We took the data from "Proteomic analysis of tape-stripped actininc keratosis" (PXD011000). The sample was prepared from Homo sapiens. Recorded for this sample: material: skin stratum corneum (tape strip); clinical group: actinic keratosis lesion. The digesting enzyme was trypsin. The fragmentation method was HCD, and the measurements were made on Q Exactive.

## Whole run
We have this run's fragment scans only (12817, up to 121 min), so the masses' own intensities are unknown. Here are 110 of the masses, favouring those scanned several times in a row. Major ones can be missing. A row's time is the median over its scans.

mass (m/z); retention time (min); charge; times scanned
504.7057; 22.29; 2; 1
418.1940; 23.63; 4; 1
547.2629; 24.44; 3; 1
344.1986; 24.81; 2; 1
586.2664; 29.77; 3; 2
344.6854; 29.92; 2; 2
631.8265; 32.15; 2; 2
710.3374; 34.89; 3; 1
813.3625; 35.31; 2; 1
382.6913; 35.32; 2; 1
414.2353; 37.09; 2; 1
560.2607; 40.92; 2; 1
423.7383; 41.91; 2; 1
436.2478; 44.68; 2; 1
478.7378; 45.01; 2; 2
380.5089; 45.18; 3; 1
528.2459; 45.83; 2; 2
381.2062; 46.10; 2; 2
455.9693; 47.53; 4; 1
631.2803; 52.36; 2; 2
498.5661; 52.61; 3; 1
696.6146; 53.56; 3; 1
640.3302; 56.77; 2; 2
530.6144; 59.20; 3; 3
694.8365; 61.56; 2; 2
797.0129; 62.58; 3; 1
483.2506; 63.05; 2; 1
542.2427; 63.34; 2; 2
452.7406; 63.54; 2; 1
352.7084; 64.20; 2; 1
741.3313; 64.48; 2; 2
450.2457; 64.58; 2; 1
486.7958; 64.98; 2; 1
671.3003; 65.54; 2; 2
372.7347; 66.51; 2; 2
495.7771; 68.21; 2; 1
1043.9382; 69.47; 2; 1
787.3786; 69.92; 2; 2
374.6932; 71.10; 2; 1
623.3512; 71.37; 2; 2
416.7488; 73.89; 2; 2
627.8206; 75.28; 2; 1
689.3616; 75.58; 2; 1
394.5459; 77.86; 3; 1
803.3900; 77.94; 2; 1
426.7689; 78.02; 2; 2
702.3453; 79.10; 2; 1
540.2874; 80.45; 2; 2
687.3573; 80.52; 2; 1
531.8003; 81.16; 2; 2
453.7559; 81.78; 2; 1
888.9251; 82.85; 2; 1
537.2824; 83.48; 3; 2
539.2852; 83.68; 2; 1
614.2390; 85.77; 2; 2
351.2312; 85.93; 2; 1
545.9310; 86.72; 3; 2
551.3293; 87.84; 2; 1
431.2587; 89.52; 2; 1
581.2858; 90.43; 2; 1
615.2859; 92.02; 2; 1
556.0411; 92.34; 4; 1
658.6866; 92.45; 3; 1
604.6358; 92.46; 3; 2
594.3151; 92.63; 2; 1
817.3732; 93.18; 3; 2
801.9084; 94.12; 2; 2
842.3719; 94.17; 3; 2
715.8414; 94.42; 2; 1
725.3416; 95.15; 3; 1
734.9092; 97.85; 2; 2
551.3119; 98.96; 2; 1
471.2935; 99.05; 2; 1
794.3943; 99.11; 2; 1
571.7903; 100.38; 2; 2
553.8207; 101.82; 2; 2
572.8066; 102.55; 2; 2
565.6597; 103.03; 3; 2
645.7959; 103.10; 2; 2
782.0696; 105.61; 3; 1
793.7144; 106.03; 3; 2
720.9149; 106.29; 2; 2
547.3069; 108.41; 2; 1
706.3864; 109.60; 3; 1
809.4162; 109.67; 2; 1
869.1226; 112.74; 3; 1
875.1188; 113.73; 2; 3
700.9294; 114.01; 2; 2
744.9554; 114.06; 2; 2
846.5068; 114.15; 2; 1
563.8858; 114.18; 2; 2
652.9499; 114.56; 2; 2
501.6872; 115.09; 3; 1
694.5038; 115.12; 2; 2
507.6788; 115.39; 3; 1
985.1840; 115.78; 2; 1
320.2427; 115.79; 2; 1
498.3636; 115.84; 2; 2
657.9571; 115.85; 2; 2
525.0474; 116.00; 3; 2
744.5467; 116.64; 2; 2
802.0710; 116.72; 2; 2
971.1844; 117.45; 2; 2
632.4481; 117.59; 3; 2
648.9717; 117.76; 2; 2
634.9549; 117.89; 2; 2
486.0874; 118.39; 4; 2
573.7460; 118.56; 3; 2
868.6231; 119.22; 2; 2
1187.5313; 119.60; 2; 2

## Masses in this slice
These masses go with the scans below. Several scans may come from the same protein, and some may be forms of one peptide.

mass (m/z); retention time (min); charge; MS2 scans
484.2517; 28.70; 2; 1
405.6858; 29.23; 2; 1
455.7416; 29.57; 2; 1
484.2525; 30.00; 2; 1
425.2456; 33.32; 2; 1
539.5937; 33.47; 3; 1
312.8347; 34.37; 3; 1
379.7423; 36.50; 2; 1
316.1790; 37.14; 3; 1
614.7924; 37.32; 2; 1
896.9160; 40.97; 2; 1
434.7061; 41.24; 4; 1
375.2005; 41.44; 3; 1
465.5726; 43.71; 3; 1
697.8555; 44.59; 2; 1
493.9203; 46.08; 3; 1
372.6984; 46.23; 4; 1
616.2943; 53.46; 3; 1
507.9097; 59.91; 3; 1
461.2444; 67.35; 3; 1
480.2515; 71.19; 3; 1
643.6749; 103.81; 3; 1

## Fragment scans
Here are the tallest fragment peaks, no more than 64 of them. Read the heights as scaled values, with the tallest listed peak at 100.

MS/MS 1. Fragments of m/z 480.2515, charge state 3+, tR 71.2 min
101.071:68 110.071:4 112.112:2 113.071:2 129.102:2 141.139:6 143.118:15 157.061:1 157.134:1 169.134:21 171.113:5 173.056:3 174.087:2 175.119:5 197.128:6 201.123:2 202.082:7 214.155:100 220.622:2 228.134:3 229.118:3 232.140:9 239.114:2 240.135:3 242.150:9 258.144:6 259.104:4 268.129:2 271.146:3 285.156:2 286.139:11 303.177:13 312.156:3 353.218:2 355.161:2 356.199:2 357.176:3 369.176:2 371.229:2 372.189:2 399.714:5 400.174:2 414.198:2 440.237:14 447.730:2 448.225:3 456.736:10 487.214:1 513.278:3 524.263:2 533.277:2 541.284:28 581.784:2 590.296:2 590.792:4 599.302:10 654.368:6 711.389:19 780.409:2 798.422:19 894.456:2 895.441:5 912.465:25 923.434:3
Shortlist:
1. [Carbamidomethyl]-ALDGINSGITHAGR, 0.70
Source protein: Suprabasin (SBSN, Q6UWP8), if the peptide is right
Ion assignments:
a1: 101.07
immonium H: 110.07
int. GI-CO: 143.12
int. GI: 171.11
int. DG: 173.06
int. NS-CO: 174.09
y1: 175.12
int. LD-CO: 201.12
int. NS: 202.08
a2: 214.16
y4(2+): 220.62
int. IN: 228.13
int. LD: 229.12
y2: 232.14
int. TH: 239.11
int. SGI-H2O: 240.14
b2: 242.15
int. SGI: 258.14
int. NSG: 259.10
y5(2+): 271.15
int. GIN: 285.16
int. LDG: 286.14
y3: 303.18
y7(2+): 356.20
b3: 357.18
int. GINS: 372.19
y8(2+): 399.71
b4: 414.20
y4: 440.24
y9-H2O(2+): 447.73
y9-NH3(2+): 448.23
y9(2+): 456.74
y10(2+): 513.28
y5-NH3: 524.26
y11-NH3(2+): 533.28
y5: 541.28
y12-H2O(2+): 590.30
y12-NH3(2+): 590.79
y12(2+): 599.30
y6: 654.37
y7: 711.39
y8-H2O: 780.41
y8: 798.42
y9-H2O: 894.46
y9-NH3: 895.44
y9: 912.47

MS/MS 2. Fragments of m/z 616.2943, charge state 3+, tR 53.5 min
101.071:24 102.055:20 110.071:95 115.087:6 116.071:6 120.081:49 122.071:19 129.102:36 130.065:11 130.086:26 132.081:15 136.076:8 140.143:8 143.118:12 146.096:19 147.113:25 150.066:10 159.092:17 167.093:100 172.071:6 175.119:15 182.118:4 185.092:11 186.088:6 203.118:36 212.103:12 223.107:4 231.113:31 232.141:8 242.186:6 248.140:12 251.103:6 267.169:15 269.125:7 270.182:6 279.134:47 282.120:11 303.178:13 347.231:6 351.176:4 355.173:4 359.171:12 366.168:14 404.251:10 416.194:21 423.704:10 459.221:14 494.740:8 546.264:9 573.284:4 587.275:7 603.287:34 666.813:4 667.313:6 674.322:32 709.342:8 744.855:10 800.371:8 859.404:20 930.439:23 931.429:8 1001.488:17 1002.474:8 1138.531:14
Shortlist:
1. KFGQGVDNAAGQAGNEAGR, 0.90
Source protein: Suprabasin (SBSN, Q6UWP8)
Ion assignments:
immonium Q: 101.07
immonium E: 102.06
immonium F: 120.08
y1: 175.12
y2: 232.14
y3: 303.18
b8(2+): 423.70
y5: 546.26
y6: 603.29
y7: 674.32
y9: 859.40
y10: 930.44
y11: 1001.49

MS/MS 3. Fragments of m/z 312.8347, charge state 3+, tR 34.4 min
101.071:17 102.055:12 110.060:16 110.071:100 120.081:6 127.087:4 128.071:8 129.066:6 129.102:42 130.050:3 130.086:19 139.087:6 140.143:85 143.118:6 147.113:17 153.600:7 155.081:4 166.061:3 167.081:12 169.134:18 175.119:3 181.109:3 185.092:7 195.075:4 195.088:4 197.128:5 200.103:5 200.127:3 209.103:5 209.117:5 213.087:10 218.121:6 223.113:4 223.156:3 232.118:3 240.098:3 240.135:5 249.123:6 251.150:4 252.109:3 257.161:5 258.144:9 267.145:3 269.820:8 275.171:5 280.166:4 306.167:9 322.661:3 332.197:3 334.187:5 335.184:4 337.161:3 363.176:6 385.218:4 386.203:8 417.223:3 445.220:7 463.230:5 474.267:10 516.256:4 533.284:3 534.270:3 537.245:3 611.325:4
Shortlist:
1. [Delta:H(2)C(2)]-EGIHAQQK, 0.80
Source protein: Alpha-S1-casein (CSN1S1, P02662, Bos taurus), a common contaminant, if the peptide is right
Ion assignments:
immonium Q: 101.07
immonium E: 102.06
immonium H: 110.07
a1: 128.07
y1-H2O: 129.10
y1-NH3: 130.09
y1: 147.11
a2: 185.09
b2-H2O: 195.08
b2: 213.09
b4-H2O(2+): 223.11
b4(2+): 232.12
y2-H2O: 257.16
y2-NH3: 258.14
y2: 275.17
y5(2+): 306.17
b6-H2O(2+): 322.66
int. HAQ: 337.16
y3-H2O: 385.22
y3-NH3: 386.20
b4-H2O: 445.22
b4: 463.23
y4: 474.27
b5-H2O: 516.26
b5: 534.27
y5: 611.33

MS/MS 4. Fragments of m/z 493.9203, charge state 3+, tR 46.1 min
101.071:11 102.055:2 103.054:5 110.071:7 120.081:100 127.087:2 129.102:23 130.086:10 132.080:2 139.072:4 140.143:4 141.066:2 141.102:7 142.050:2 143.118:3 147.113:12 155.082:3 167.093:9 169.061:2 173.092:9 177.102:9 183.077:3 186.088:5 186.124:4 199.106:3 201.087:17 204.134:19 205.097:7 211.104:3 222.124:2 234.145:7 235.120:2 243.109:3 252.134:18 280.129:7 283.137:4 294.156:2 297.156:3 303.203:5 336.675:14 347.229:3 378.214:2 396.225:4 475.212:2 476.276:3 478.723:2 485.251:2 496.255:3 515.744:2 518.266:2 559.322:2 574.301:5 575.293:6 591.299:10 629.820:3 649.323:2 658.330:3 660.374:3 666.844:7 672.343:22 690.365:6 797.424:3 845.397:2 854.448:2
Shortlist:
1. FGQGVHH[Carbamidomethyl]TAGQVGK, 0.45
2. FGQGVH[Carbamidomethyl]HTAGQVGK, 0.30
Source protein: Suprabasin (SBSN, Q6UWP8), if the peptide is right
Ion assignments (first sequence):
immonium Q: 101.07
immonium H: 110.07
immonium F: 120.08
y1-H2O: 129.10
y1-NH3: 130.09
y1: 147.11
int. TA-H2O: 155.08
int. TA: 173.09
a2: 177.10
int. GQ: 186.09
y2-H2O: 186.12
y2: 204.13
b2: 205.10
int. GQG: 243.11
int. GVH: 294.16
y3: 303.20
y9(2+): 496.26
y6: 559.32
y11(2+): 574.30
y7: 660.37
y13(2+): 666.84
y8: 854.45

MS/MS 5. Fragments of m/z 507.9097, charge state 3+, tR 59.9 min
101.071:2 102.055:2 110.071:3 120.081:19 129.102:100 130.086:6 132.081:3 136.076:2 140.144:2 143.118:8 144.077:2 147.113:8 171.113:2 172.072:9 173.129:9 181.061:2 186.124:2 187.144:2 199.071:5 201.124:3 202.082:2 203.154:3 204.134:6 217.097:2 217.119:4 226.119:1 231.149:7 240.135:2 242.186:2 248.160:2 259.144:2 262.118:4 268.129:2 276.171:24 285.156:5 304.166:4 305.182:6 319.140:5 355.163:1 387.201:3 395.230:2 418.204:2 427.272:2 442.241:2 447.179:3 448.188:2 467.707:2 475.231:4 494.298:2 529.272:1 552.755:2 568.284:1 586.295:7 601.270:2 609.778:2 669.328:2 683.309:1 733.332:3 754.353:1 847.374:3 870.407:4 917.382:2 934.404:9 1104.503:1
Shortlist:
1. [Carbamidomethyl]-VFNGLSNM[Oxidation]GSHTGK, 0.90
Source protein: Suprabasin (SBSN, Q6UWP8)
Ion assignments:
immonium H: 110.07
immonium F: 120.08
a1: 129.10
y1-NH3: 130.09
int. GL-CO: 143.12
int. NG-CO: 144.08
y1: 147.11
int. GL: 171.11
int. NG: 172.07
int. LS-CO: 173.13
y2-H2O: 186.12
int. LS: 201.12
int. SN: 202.08
y2: 204.13
int. FN: 262.12
a2: 276.17
int. NGL: 285.16
b2: 304.17
y3: 305.18
int. FNG: 319.14
b3: 418.20
y4: 442.24
y9(2+): 467.71
b4: 475.23
y5: 529.27
y11(2+): 552.76
y6-H2O: 568.28
y6: 586.30
y12-NH3(2+): 601.27
y12(2+): 609.78
y7-CH4SO: 669.33
y13(2+): 683.31
y7: 733.33
y8: 847.37
y9-CH4SO: 870.41
y9-NH3: 917.38
y9: 934.40
y11: 1104.50

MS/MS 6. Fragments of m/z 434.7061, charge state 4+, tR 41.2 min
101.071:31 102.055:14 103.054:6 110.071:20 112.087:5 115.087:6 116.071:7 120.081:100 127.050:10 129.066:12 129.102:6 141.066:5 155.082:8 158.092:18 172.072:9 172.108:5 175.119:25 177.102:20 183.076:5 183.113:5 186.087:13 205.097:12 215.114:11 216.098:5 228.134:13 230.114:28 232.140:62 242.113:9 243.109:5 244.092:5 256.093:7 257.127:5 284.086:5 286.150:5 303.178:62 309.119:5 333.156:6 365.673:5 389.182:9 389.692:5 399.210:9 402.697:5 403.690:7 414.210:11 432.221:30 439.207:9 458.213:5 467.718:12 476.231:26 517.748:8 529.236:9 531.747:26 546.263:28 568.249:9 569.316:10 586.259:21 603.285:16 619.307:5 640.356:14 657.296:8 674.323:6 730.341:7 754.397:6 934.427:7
Shortlist:
1. FGQGAHHAAGQAGNEAGR, 0.99
Source protein: Suprabasin (SBSN, Q6UWP8)
Ion assignments:
immonium Q: 101.07
immonium E: 102.06
immonium H: 110.07
immonium R-NH3: 112.09
immonium F: 120.08
int. GA: 129.07
y1-NH3: 158.09
int. GN: 172.07
y1: 175.12
a2: 177.10
int. GQ: 186.09
b2: 205.10
y2-NH3: 215.11
int. NE-CO: 216.10
y2: 232.14
int. GQG: 243.11
int. NE: 244.09
y3-NH3: 286.15
y3: 303.18
b3: 333.16
b8(2+): 403.69
y4-H2O: 414.21
y4: 432.22
b9(2+): 439.21
b10(2+): 467.72
y5-NH3: 529.24
b11(2+): 531.75
y5: 546.26
y6-NH3: 586.26
y6: 603.29
y7-NH3: 657.30
y7: 674.32
b10: 934.43

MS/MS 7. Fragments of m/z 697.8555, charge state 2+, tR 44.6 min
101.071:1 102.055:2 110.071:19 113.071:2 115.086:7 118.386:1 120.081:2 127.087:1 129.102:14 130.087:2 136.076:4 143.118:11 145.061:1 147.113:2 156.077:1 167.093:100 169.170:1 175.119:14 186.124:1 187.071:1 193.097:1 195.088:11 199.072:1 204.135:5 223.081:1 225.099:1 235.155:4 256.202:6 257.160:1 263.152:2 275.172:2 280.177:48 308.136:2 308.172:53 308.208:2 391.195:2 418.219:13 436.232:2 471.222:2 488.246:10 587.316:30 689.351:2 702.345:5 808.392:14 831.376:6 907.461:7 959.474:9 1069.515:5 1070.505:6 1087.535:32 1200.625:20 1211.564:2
Shortlist:
1. H[Carbamidomethyl]IQKEDVPSER, 0.60
2. [Carbamidomethyl]-HIQKEDVPSER, 0.30
Source protein: Alpha-S1-casein (CSN1S1, P02662, Bos taurus), a common contaminant
Ion assignments (first sequence):
immonium Q: 101.07
immonium E: 102.06
immonium H: 110.07
a1: 167.09
y1: 175.12
int. QK: 257.16
a2: 280.18
b2: 308.17
y3: 391.20
b3-H2O: 418.22
b3: 436.23
y4-NH3: 471.22
y4: 488.25
y5: 587.32
prec-NH3(2+): 689.35
y6: 702.35
b6: 808.39
y7: 831.38
b7: 907.46
y8: 959.47
y9-H2O: 1069.52
y9-NH3: 1070.51
y9: 1087.54
y10: 1200.63

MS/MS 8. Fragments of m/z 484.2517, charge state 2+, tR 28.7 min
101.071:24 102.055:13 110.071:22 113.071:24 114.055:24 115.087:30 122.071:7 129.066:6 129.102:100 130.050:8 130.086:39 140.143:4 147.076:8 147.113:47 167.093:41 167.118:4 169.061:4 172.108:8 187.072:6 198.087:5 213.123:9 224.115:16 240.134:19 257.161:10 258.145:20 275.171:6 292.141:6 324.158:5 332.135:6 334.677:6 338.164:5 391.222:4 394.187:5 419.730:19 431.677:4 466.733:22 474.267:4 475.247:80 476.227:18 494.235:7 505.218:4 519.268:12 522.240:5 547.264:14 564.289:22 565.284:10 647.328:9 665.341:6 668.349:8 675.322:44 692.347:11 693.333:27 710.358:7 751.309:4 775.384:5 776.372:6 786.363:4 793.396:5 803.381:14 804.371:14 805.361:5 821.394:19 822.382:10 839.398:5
Shortlist:
1. EGIH[Carbamidomethyl]AQQK, 0.90
Source protein: Alpha-S1-casein (CSN1S1, P02662, Bos taurus), a common contaminant
Ion assignments:
immonium Q: 101.07
a1: 102.06
immonium H: 110.07
y1-H2O: 129.10
y1-NH3: 130.09
y1: 147.11
b2-H2O: 169.06
b2: 187.07
y2-H2O: 257.16
y2-NH3: 258.15
y2: 275.17
y5(2+): 334.68
b6-H2O(2+): 338.16
y6(2+): 391.22
y7(2+): 419.73
y4: 474.27
prec-H2O(2+): 475.25
b4-H2O: 476.23
b4: 494.24
int. H[Carbamidomethyl]AQQ: 522.24
b5-H2O: 547.26
a6: 665.34
y5: 668.35
b6-H2O: 675.32
b6: 693.33
a7: 793.40
b7-H2O: 803.38
b7-NH3: 804.37
b7: 821.39

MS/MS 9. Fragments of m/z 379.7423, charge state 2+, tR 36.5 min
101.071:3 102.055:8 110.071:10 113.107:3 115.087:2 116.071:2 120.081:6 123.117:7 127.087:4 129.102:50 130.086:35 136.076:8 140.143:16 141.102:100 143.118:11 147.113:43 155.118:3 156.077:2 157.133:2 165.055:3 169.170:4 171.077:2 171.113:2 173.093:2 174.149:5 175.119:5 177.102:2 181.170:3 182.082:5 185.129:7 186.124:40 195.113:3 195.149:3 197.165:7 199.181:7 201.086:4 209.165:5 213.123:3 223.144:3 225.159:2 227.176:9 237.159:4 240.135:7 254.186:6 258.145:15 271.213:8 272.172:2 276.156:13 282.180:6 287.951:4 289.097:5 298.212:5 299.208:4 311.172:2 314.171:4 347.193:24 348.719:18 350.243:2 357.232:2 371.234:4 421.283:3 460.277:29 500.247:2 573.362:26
Shortlist:
1. KAVLAEK, 0.75
Source protein: A-kinase anchor protein 11 (AKAP11, Q9UKA4), if the peptide is right
Ion assignments:
immonium E: 102.06
y1-H2O: 129.10
y1-NH3: 130.09
y1: 147.11
y2-H2O: 258.15
a3: 271.21
y2: 276.16
b3-NH3: 282.18
b3: 299.21
int. LAE: 314.17
y3: 347.19
y4: 460.28

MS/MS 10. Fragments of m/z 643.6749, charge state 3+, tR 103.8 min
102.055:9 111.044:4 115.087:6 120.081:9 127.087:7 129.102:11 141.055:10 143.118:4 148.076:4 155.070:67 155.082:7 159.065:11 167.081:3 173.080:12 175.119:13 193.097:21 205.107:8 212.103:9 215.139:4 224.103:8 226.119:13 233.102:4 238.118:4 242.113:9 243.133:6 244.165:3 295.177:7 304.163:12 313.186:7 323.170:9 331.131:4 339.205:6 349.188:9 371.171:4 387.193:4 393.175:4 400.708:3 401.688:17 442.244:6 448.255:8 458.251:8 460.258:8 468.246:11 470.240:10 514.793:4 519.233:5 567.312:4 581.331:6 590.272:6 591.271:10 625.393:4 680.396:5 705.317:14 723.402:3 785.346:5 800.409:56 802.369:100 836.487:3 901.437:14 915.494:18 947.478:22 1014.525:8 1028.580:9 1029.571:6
Shortlist:
1. [Carbamidomethyl]-YKVPQLEIVPNSAEER, 0.70
Source protein: Alpha-S1-casein (CSN1S1, P02662, Bos taurus), a common contaminant, if the peptide is right
Ion assignments:
immonium E: 102.06
y1: 175.12
a1: 193.10
y2: 304.16
int. PQL: 339.21
b2: 349.19
y7-NH3(2+): 393.18
y7(2+): 401.69
b3: 448.26
b7(2+): 458.25
int. PQLE: 468.25
b8(2+): 514.79
int. PQLEI: 581.33
y5: 591.27
int. PQLEIV: 680.40
y6: 705.32
y7-NH3: 785.35
y7: 802.37
y8: 901.44
b7: 915.49
y9: 1014.53
b8: 1028.58

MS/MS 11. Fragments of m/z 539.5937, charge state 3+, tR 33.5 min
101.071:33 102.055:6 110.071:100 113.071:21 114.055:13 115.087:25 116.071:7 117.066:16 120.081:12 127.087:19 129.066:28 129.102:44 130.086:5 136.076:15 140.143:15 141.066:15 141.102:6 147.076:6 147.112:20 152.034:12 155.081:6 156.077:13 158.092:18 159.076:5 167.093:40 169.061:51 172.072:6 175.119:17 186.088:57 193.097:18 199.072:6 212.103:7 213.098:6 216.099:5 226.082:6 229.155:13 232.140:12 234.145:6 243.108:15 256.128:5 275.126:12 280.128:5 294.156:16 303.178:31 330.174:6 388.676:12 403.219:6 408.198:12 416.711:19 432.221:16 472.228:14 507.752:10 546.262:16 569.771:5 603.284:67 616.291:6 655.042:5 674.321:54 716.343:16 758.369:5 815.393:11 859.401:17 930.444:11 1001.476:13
Shortlist:
1. GQGVHHAAGQAGNEAGR, 0.99
Source protein: Suprabasin (SBSN, Q6UWP8)
Ion assignments:
immonium Q: 101.07
immonium E: 102.06
immonium H: 110.07
int. AG: 129.07
a2: 158.09
b2-NH3: 169.06
int. GN: 172.07
y1: 175.12
b2: 186.09
b3-NH3: 226.08
y2: 232.14
b3: 243.11
int. HH: 275.13
int. GVH: 294.16
y3: 303.18
b9(2+): 408.20
y4: 432.22
b10(2+): 472.23
b11(2+): 507.75
y5: 546.26
y12(2+): 569.77
y6: 603.28
b6: 616.29
y7: 674.32
y15(2+): 716.34
b8: 758.37
b9: 815.39
y9: 859.40
y10: 930.44
y11: 1001.48

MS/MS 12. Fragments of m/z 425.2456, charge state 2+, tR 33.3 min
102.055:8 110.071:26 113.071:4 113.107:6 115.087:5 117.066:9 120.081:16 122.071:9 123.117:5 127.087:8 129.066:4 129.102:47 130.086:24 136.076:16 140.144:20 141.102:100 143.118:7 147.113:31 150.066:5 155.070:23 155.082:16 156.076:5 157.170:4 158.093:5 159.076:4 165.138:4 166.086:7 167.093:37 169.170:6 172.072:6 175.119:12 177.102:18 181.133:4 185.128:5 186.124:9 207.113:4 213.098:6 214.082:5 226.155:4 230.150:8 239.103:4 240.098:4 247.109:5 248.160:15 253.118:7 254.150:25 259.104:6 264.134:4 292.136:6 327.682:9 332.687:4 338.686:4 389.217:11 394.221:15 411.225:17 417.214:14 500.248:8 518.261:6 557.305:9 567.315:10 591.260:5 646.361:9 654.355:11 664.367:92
Shortlist:
1. GKPGVYTK, 0.45
2. [Carbamidomethyl]-KPGVYTK, 0.30
Source protein: Anionic trypsin (Q29463, Bos taurus), a common contaminant, if the peptide is right
Ion assignments (first sequence):
y1-H2O: 129.10
y1-NH3: 130.09
immonium Y: 136.08
y1: 147.11
b2: 186.12
y2-H2O: 230.15
y2: 248.16
int. PGV: 254.15
y6(2+): 332.69
y3: 411.23
int. PGVY: 417.21
int. PGVYT: 518.26
y5: 567.32
y6-H2O: 646.36
y6: 664.37

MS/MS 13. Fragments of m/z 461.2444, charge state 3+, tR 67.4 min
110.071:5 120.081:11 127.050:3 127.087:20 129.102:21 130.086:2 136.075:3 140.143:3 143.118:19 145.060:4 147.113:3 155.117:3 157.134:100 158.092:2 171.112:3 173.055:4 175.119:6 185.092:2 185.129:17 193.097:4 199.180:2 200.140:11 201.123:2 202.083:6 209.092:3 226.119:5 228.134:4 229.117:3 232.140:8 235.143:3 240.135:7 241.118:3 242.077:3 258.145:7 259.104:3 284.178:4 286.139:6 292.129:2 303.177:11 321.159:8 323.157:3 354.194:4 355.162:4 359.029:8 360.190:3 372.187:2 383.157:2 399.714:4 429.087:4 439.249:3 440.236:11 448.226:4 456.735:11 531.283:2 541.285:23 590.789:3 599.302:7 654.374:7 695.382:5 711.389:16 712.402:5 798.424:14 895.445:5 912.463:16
Shortlist:
1. ALDGINSGITHAGR, 0.99
Source protein: Suprabasin (SBSN, Q6UWP8)
Ion assignments:
immonium H: 110.07
int. SG-H2O: 127.05
int. GI-CO: 143.12
int. SG: 145.06
a2: 157.13
y1-NH3: 158.09
int. GI: 171.11
int. DG: 173.06
y1: 175.12
b2: 185.13
int. IN-CO: 200.14
int. LD-CO: 201.12
int. NS: 202.08
int. IN: 228.13
int. LD: 229.12
y2: 232.14
int. SGI-H2O: 240.14
int. SGI: 258.15
int. NSG: 259.10
int. LDG: 286.14
y3: 303.18
int. GINS: 372.19
y8(2+): 399.71
y4: 440.24
y9-NH3(2+): 448.23
y9(2+): 456.74
y5: 541.29
y12-NH3(2+): 590.79
y12(2+): 599.30
y6: 654.37
y7: 711.39
y8: 798.42
y9-NH3: 895.45
y9: 912.46

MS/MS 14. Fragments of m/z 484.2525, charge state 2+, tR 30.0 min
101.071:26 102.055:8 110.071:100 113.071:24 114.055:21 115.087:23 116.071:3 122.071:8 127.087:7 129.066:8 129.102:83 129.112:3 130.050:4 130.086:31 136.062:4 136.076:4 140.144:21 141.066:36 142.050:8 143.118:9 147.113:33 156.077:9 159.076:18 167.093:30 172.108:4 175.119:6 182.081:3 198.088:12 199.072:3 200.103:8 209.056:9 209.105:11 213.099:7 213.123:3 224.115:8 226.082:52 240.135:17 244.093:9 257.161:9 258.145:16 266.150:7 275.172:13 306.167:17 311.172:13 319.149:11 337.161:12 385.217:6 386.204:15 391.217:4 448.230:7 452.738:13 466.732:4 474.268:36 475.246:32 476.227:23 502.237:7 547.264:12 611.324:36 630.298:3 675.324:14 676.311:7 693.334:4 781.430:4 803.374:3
Same precursor as scan 8. A modification may sit on another residue here, which would move the fragments between the two sites. Recurring here: that scan's b6, y1, y2 and y4.
Shortlist:
1. [Carbamidomethyl]-EGIHAQQK, 0.65
2. E[Carbamidomethyl]GIHAQQK, 0.25
Source protein: Alpha-S1-casein (CSN1S1, P02662, Bos taurus), a common contaminant
Ion assignments (first sequence):
immonium Q: 101.07
immonium E: 102.06
immonium H: 110.07
y1-H2O: 129.10
y1-NH3: 130.09
y1: 147.11
a1: 159.08
int. AQ-CO: 172.11
int. AQ: 200.10
int. HA: 209.11
b2-H2O: 226.08
b2: 244.09
y2-H2O: 257.16
y2-NH3: 258.15
y2: 275.17
y5(2+): 306.17
int. HAQ: 337.16
y3-H2O: 385.22
y3-NH3: 386.20
y7(2+): 391.22
y4: 474.27
prec-H2O(2+): 475.25
b4-H2O: 476.23
b5-H2O: 547.26
y5: 611.32
b6-H2O: 675.32
b6-NH3: 676.31
b6: 693.33
y7: 781.43
b7-H2O: 803.37

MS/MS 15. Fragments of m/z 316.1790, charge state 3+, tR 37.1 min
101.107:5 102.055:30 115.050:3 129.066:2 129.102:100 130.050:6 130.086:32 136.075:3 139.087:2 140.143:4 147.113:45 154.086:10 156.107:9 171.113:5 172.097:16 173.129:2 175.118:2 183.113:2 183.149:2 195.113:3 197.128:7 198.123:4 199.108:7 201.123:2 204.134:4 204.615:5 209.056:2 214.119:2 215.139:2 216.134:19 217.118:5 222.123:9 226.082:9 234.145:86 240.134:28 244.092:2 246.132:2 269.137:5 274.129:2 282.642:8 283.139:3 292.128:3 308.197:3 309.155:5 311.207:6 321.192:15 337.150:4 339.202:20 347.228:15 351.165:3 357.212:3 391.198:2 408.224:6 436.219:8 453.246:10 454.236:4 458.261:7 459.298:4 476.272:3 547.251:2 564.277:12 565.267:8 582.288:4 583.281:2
Shortlist:
1. EKVNELSK, 0.99
Source protein: Alpha-S1-casein (CSN1S1, P02662, Bos taurus), a common contaminant
Ion assignments:
immonium K: 101.11
a1: 102.06
y1-H2O: 129.10
y1-NH3: 130.09
y1: 147.11
int. LS-CO: 173.13
int. LS-H2O: 183.11
int. LS: 201.12
int. VN: 214.12
y2-H2O: 216.13
y2-NH3: 217.12
int. NE-H2O: 226.08
y2: 234.15
b2-H2O: 240.13
int. NE: 244.09
b3-H2O: 339.20
y3: 347.23
b3: 357.21
b4-H2O: 453.25
y4-H2O: 458.26
y4: 476.27
b5-H2O: 582.29

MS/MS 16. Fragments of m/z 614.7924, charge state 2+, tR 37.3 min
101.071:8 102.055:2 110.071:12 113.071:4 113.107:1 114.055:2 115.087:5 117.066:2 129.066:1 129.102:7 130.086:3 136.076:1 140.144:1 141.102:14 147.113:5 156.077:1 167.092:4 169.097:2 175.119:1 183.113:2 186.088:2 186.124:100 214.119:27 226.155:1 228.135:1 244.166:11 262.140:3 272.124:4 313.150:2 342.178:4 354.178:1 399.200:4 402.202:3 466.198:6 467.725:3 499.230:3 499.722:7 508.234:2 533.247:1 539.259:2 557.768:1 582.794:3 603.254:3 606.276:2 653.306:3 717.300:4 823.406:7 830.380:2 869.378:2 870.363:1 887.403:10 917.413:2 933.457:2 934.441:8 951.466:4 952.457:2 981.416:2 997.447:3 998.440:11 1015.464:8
Shortlist:
1. [Carbamidomethyl]-GVQGLNHGM[Oxidation]DK, 0.85
Source protein: Suprabasin (SBSN, Q6UWP8)
Ion assignments:
immonium Q: 101.07
immonium H: 110.07
y1-H2O: 129.10
y1-NH3: 130.09
y1: 147.11
int. QG: 186.09
a2: 186.12
b2: 214.12
int. VQ: 228.14
y2: 262.14
b3: 342.18
b4: 399.20
y4-CH4SO: 402.20
y4: 466.20
y9-H2O(2+): 499.23
y9-NH3(2+): 499.72
y9(2+): 508.23
y5-CH4SO: 539.26
y10(2+): 557.77
prec-CH4SO(2+): 582.79
y5: 603.25
prec-NH3(2+): 606.28
y6-CH4SO: 653.31
y6: 717.30
y8-CH4SO: 823.41
y7: 830.38
y8: 887.40
y9-CH4SO: 951.47
y9-H2O: 997.45
y9-NH3: 998.44
y9: 1015.46

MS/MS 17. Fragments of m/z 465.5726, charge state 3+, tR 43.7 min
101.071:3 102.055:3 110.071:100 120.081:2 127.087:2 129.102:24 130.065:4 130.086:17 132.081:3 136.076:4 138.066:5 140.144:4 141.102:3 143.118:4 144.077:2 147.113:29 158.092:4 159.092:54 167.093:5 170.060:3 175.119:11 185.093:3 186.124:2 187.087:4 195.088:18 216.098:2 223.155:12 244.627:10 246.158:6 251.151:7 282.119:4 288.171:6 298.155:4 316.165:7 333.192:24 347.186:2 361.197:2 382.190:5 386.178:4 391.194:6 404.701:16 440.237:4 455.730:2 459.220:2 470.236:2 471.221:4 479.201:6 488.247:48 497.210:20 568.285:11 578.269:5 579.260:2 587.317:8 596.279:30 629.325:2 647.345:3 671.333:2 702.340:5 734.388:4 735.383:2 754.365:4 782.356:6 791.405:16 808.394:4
Shortlist:
1. HIQKE[Carbamidomethyl]DVPSER, 0.55
2. HIQK[Carbamidomethyl]EDVPSER, 0.20
Source protein: Alpha-S1-casein (CSN1S1, P02662, Bos taurus), a common contaminant, if the peptide is right
Ion assignments (first sequence):
immonium Q: 101.07
immonium E: 102.06
immonium H: 110.07
y1-NH3: 158.09
y1: 175.12
a2: 223.16
y4(2+): 244.63
b2: 251.15
b5(2+): 347.19
b3-H2O: 361.20
y9(3+): 382.19
y3: 391.19
b6(2+): 404.70
y4-H2O: 470.24
y4-NH3: 471.22
y4: 488.25
y5: 587.32
y10(2+): 629.33
y6: 702.34
b6: 808.39

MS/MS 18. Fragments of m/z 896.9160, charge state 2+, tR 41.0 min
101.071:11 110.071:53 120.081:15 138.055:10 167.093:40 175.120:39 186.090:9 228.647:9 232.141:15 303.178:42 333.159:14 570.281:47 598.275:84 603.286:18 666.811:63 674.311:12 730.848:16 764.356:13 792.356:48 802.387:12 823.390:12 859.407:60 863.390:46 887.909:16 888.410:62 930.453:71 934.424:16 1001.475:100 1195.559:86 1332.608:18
Compared with scan 6, the neutral mass is about 57.02 Da heavier. The peaks in common include scan 6's b3, y1, y2, y3, y6 and y7.
Shortlist:
1. FGQGAHH[Carbamidomethyl]AAGQAGNEAGR, 0.90
Source protein: Suprabasin (SBSN, Q6UWP8)
Ion assignments:
immonium Q: 101.07
immonium H: 110.07
immonium F: 120.08
y1: 175.12
int. GQ: 186.09
y2: 232.14
y3: 303.18
b3: 333.16
a6: 570.28
b6: 598.28
y6: 603.29
y13(2+): 666.81
y7: 674.31
y15(2+): 730.85
a7: 764.36
b7: 792.36
y8: 802.39
y17(2+): 823.39
y9: 859.41
b8: 863.39
prec-H2O(2+): 887.91
prec-NH3(2+): 888.41
y10: 930.45
b9: 934.42
y11: 1001.48
y12: 1195.56
y13: 1332.61

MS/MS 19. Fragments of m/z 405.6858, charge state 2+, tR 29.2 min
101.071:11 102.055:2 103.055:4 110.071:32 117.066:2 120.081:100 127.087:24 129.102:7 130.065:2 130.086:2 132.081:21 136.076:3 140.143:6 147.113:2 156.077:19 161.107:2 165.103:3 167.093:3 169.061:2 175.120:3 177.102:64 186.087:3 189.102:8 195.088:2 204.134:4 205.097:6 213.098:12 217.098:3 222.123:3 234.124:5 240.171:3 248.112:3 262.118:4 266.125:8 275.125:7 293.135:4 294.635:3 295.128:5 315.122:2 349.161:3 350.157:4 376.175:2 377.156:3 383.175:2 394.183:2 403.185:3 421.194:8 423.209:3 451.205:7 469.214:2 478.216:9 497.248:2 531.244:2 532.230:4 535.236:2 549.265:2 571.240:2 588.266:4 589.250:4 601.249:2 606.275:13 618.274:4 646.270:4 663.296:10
Shortlist:
1. FGQGAHHG, 0.99
Source protein: Suprabasin (SBSN, Q6UWP8)
Ion assignments:
immonium Q: 101.07
immonium H: 110.07
immonium F: 120.08
a2: 177.10
int. GQ: 186.09
y2-H2O: 195.09
b2: 205.10
y2: 213.10
int. GAH: 266.13
int. HH: 275.13
y6-NH3(2+): 295.13
y3: 350.16
int. QGAH: 394.18
y4-H2O: 403.19
y4: 421.19
y5: 478.22
y6-NH3: 589.25
y6: 606.28
y7-NH3: 646.27
y7: 663.30

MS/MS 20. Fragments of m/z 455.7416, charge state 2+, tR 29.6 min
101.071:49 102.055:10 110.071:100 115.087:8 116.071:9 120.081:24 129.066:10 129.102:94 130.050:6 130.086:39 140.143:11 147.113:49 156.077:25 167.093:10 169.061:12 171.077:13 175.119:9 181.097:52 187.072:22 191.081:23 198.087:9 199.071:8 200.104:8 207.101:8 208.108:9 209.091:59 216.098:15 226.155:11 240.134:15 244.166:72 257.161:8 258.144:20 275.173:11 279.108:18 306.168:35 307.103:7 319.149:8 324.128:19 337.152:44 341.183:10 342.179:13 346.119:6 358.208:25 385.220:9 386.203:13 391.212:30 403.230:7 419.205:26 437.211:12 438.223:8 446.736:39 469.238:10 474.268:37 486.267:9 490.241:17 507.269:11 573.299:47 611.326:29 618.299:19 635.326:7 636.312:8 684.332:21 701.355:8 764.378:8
Relative to scan 8, this peptide measures about 57.02 Da lighter. Shared peaks include that scan's b2, y1, y2 and y4. Moved by the same mass, divided by the ion's charge: scan 8's b4 to 437.21, b6 to 636.31, b7 to 764.38, y5 to 611.33, y5(2+) to 306.17.
Shortlist:
1. EGIHAQQK, 0.99
Source protein: Alpha-S1-casein (CSN1S1, P02662, Bos taurus), a common contaminant
Ion assignments:
immonium Q: 101.07
a1: 102.06
immonium H: 110.07
y1-H2O: 129.10
y1-NH3: 130.09
y1: 147.11
b2-H2O: 169.06
b2: 187.07
y2-H2O: 257.16
y2-NH3: 258.14
y2: 275.17
y5(2+): 306.17
y3-H2O: 385.22
y3-NH3: 386.20
y3: 403.23
b4-H2O: 419.21
b4: 437.21
prec-H2O(2+): 446.74
y4: 474.27
b5-H2O: 490.24
y5: 611.33
b6-H2O: 618.30
b6: 636.31
b7: 764.38

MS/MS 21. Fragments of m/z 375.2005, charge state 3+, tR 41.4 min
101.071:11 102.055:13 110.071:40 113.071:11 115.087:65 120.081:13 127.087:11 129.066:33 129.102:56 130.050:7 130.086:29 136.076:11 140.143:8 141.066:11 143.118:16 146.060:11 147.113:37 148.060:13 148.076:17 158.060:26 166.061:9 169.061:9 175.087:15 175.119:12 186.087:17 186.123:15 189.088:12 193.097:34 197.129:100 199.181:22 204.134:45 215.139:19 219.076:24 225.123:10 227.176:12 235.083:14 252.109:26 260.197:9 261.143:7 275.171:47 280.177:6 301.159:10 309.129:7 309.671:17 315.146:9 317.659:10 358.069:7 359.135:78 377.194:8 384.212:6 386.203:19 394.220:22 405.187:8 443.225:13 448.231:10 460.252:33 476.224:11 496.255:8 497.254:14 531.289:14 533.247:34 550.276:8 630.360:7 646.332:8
Shortlist:
1. EINHGIGQAGK, 0.99
Source protein: Suprabasin (SBSN, Q6UWP8)
Ion assignments:
immonium Q: 101.07
a1: 102.06
immonium H: 110.07
y1-H2O: 129.10
y1-NH3: 130.09
y1: 147.11
y2-H2O: 186.12
y2: 204.13
a2: 215.14
b2-H2O: 225.12
y3: 275.17
int. NHG: 309.13
y8(2+): 384.21
y4-NH3: 386.20
y5-NH3: 443.23
y5: 460.25
b4-H2O: 476.22
b5-H2O: 533.25
y7: 630.36
b6-H2O: 646.33

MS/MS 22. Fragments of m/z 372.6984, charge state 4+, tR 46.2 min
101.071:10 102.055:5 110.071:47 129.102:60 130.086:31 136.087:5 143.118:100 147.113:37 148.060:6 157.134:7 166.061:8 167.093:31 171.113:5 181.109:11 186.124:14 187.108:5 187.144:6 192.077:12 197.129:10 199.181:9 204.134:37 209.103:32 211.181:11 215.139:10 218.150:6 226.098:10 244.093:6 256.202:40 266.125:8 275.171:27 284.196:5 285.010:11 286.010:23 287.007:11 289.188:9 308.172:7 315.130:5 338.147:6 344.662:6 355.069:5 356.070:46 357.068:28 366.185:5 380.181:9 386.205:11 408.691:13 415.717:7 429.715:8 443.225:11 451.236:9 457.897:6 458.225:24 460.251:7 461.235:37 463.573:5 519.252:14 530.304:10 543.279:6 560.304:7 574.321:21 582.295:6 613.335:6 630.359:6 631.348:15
Shortlist:
1. VAHEINH[Carbamidomethyl]GIGQAGK, 0.45
2. VAHE[Carbamidomethyl]INHGIGQAGK, 0.10
3. [Carbamidomethyl]-VAHEINHGIGQAGK, 0.10
4. VAH[Carbamidomethyl]EINHGIGQAGK, 0.05
Source protein: Suprabasin (SBSN, Q6UWP8), if the peptide is right
Ion assignments (first sequence):
immonium Q: 101.07
immonium E: 102.06
immonium H: 110.07
y1-H2O: 129.10
y1-NH3: 130.09
a2: 143.12
y1: 147.11
b2: 171.11
int. AH-CO: 181.11
y2-H2O: 186.12
y2-NH3: 187.11
y2: 204.13
int. AH: 209.10
y3: 275.17
b3: 308.17
int. AHE: 338.15
y4-NH3: 386.21
b7(2+): 429.72
y5-NH3: 443.23
b8(2+): 458.23
y5: 460.25
y9-NH3(2+): 461.24
y13(3+): 463.57
b10(2+): 543.28
y11-NH3(2+): 582.30
y7-NH3: 613.34
y7: 630.36

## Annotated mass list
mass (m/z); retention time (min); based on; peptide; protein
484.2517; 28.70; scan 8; EGIH[Carbamidomethyl]AQQK; CSN1S1 of Bos taurus, a contaminant
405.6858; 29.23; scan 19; FGQGAHHG; SBSN
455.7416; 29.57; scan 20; EGIHAQQK; CSN1S1 of Bos taurus, a contaminant
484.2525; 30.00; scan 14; [Carbamidomethyl]-EGIHAQQK (site uncertain); CSN1S1 of Bos taurus, a contaminant
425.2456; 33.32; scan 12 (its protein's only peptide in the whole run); GKPGVYTK (only a guess); Anionic trypsin (Q29463) of Bos taurus, a contaminant, if the peptide is right (rests on one peptide)
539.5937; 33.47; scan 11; GQGVHHAAGQAGNEAGR; SBSN
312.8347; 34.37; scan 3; [Delta:H(2)C(2)]-EGIHAQQK (uncertain); CSN1S1 of Bos taurus, a contaminant, if the peptide is right
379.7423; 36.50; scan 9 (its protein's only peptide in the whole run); KAVLAEK (uncertain); AKAP11, if the peptide is right (rests on one peptide)
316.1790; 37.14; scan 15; EKVNELSK; CSN1S1 of Bos taurus, a contaminant
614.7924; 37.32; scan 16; [Carbamidomethyl]-GVQGLNHGM[Oxidation]DK; SBSN
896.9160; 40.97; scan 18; FGQGAHH[Carbamidomethyl]AAGQAGNEAGR; SBSN
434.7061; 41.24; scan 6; FGQGAHHAAGQAGNEAGR; SBSN
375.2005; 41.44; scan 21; EINHGIGQAGK; SBSN
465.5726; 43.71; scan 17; HIQKE[Carbamidomethyl]DVPSER (uncertain); CSN1S1 of Bos taurus, a contaminant, if the peptide is right
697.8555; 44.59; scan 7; H[Carbamidomethyl]IQKEDVPSER (site uncertain); CSN1S1 of Bos taurus, a contaminant
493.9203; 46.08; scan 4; FGQGVHH[Carbamidomethyl]TAGQVGK (only a guess); SBSN, if the peptide is right
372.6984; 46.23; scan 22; VAHEINH[Carbamidomethyl]GIGQAGK (only a guess); SBSN, if the peptide is right
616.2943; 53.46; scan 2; KFGQGVDNAAGQAGNEAGR; SBSN
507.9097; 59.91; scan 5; [Carbamidomethyl]-VFNGLSNM[Oxidation]GSHTGK; SBSN
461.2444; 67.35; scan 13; ALDGINSGITHAGR; SBSN
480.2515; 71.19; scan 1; [Carbamidomethyl]-ALDGINSGITHAGR (uncertain); SBSN, if the peptide is right
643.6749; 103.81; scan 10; [Carbamidomethyl]-YKVPQLEIVPNSAEER (uncertain); CSN1S1 of Bos taurus, a contaminant, if the peptide is right

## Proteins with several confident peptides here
- Scans 2, 5, 6, 11, 13, 16, 18, 19 and 21: 8 peptides of Suprabasin (SBSN, Q6UWP8). These scans cover residues 50-63, 68-81, 86-96, 100-110, 151-169, 171-187, 206-213 and 242-259 of its 590 residues. Scans 1, 4 and 22 may belong here too.
- Scans 7, 8, 14, 15 and 20: 3 peptides of Alpha-S1-casein (CSN1S1, P02662, Bos taurus), a common contaminant. These scans cover residues 50-57, 95-105 and 140-147 of its 214 residues. Scans 3, 10 and 17 may belong here too.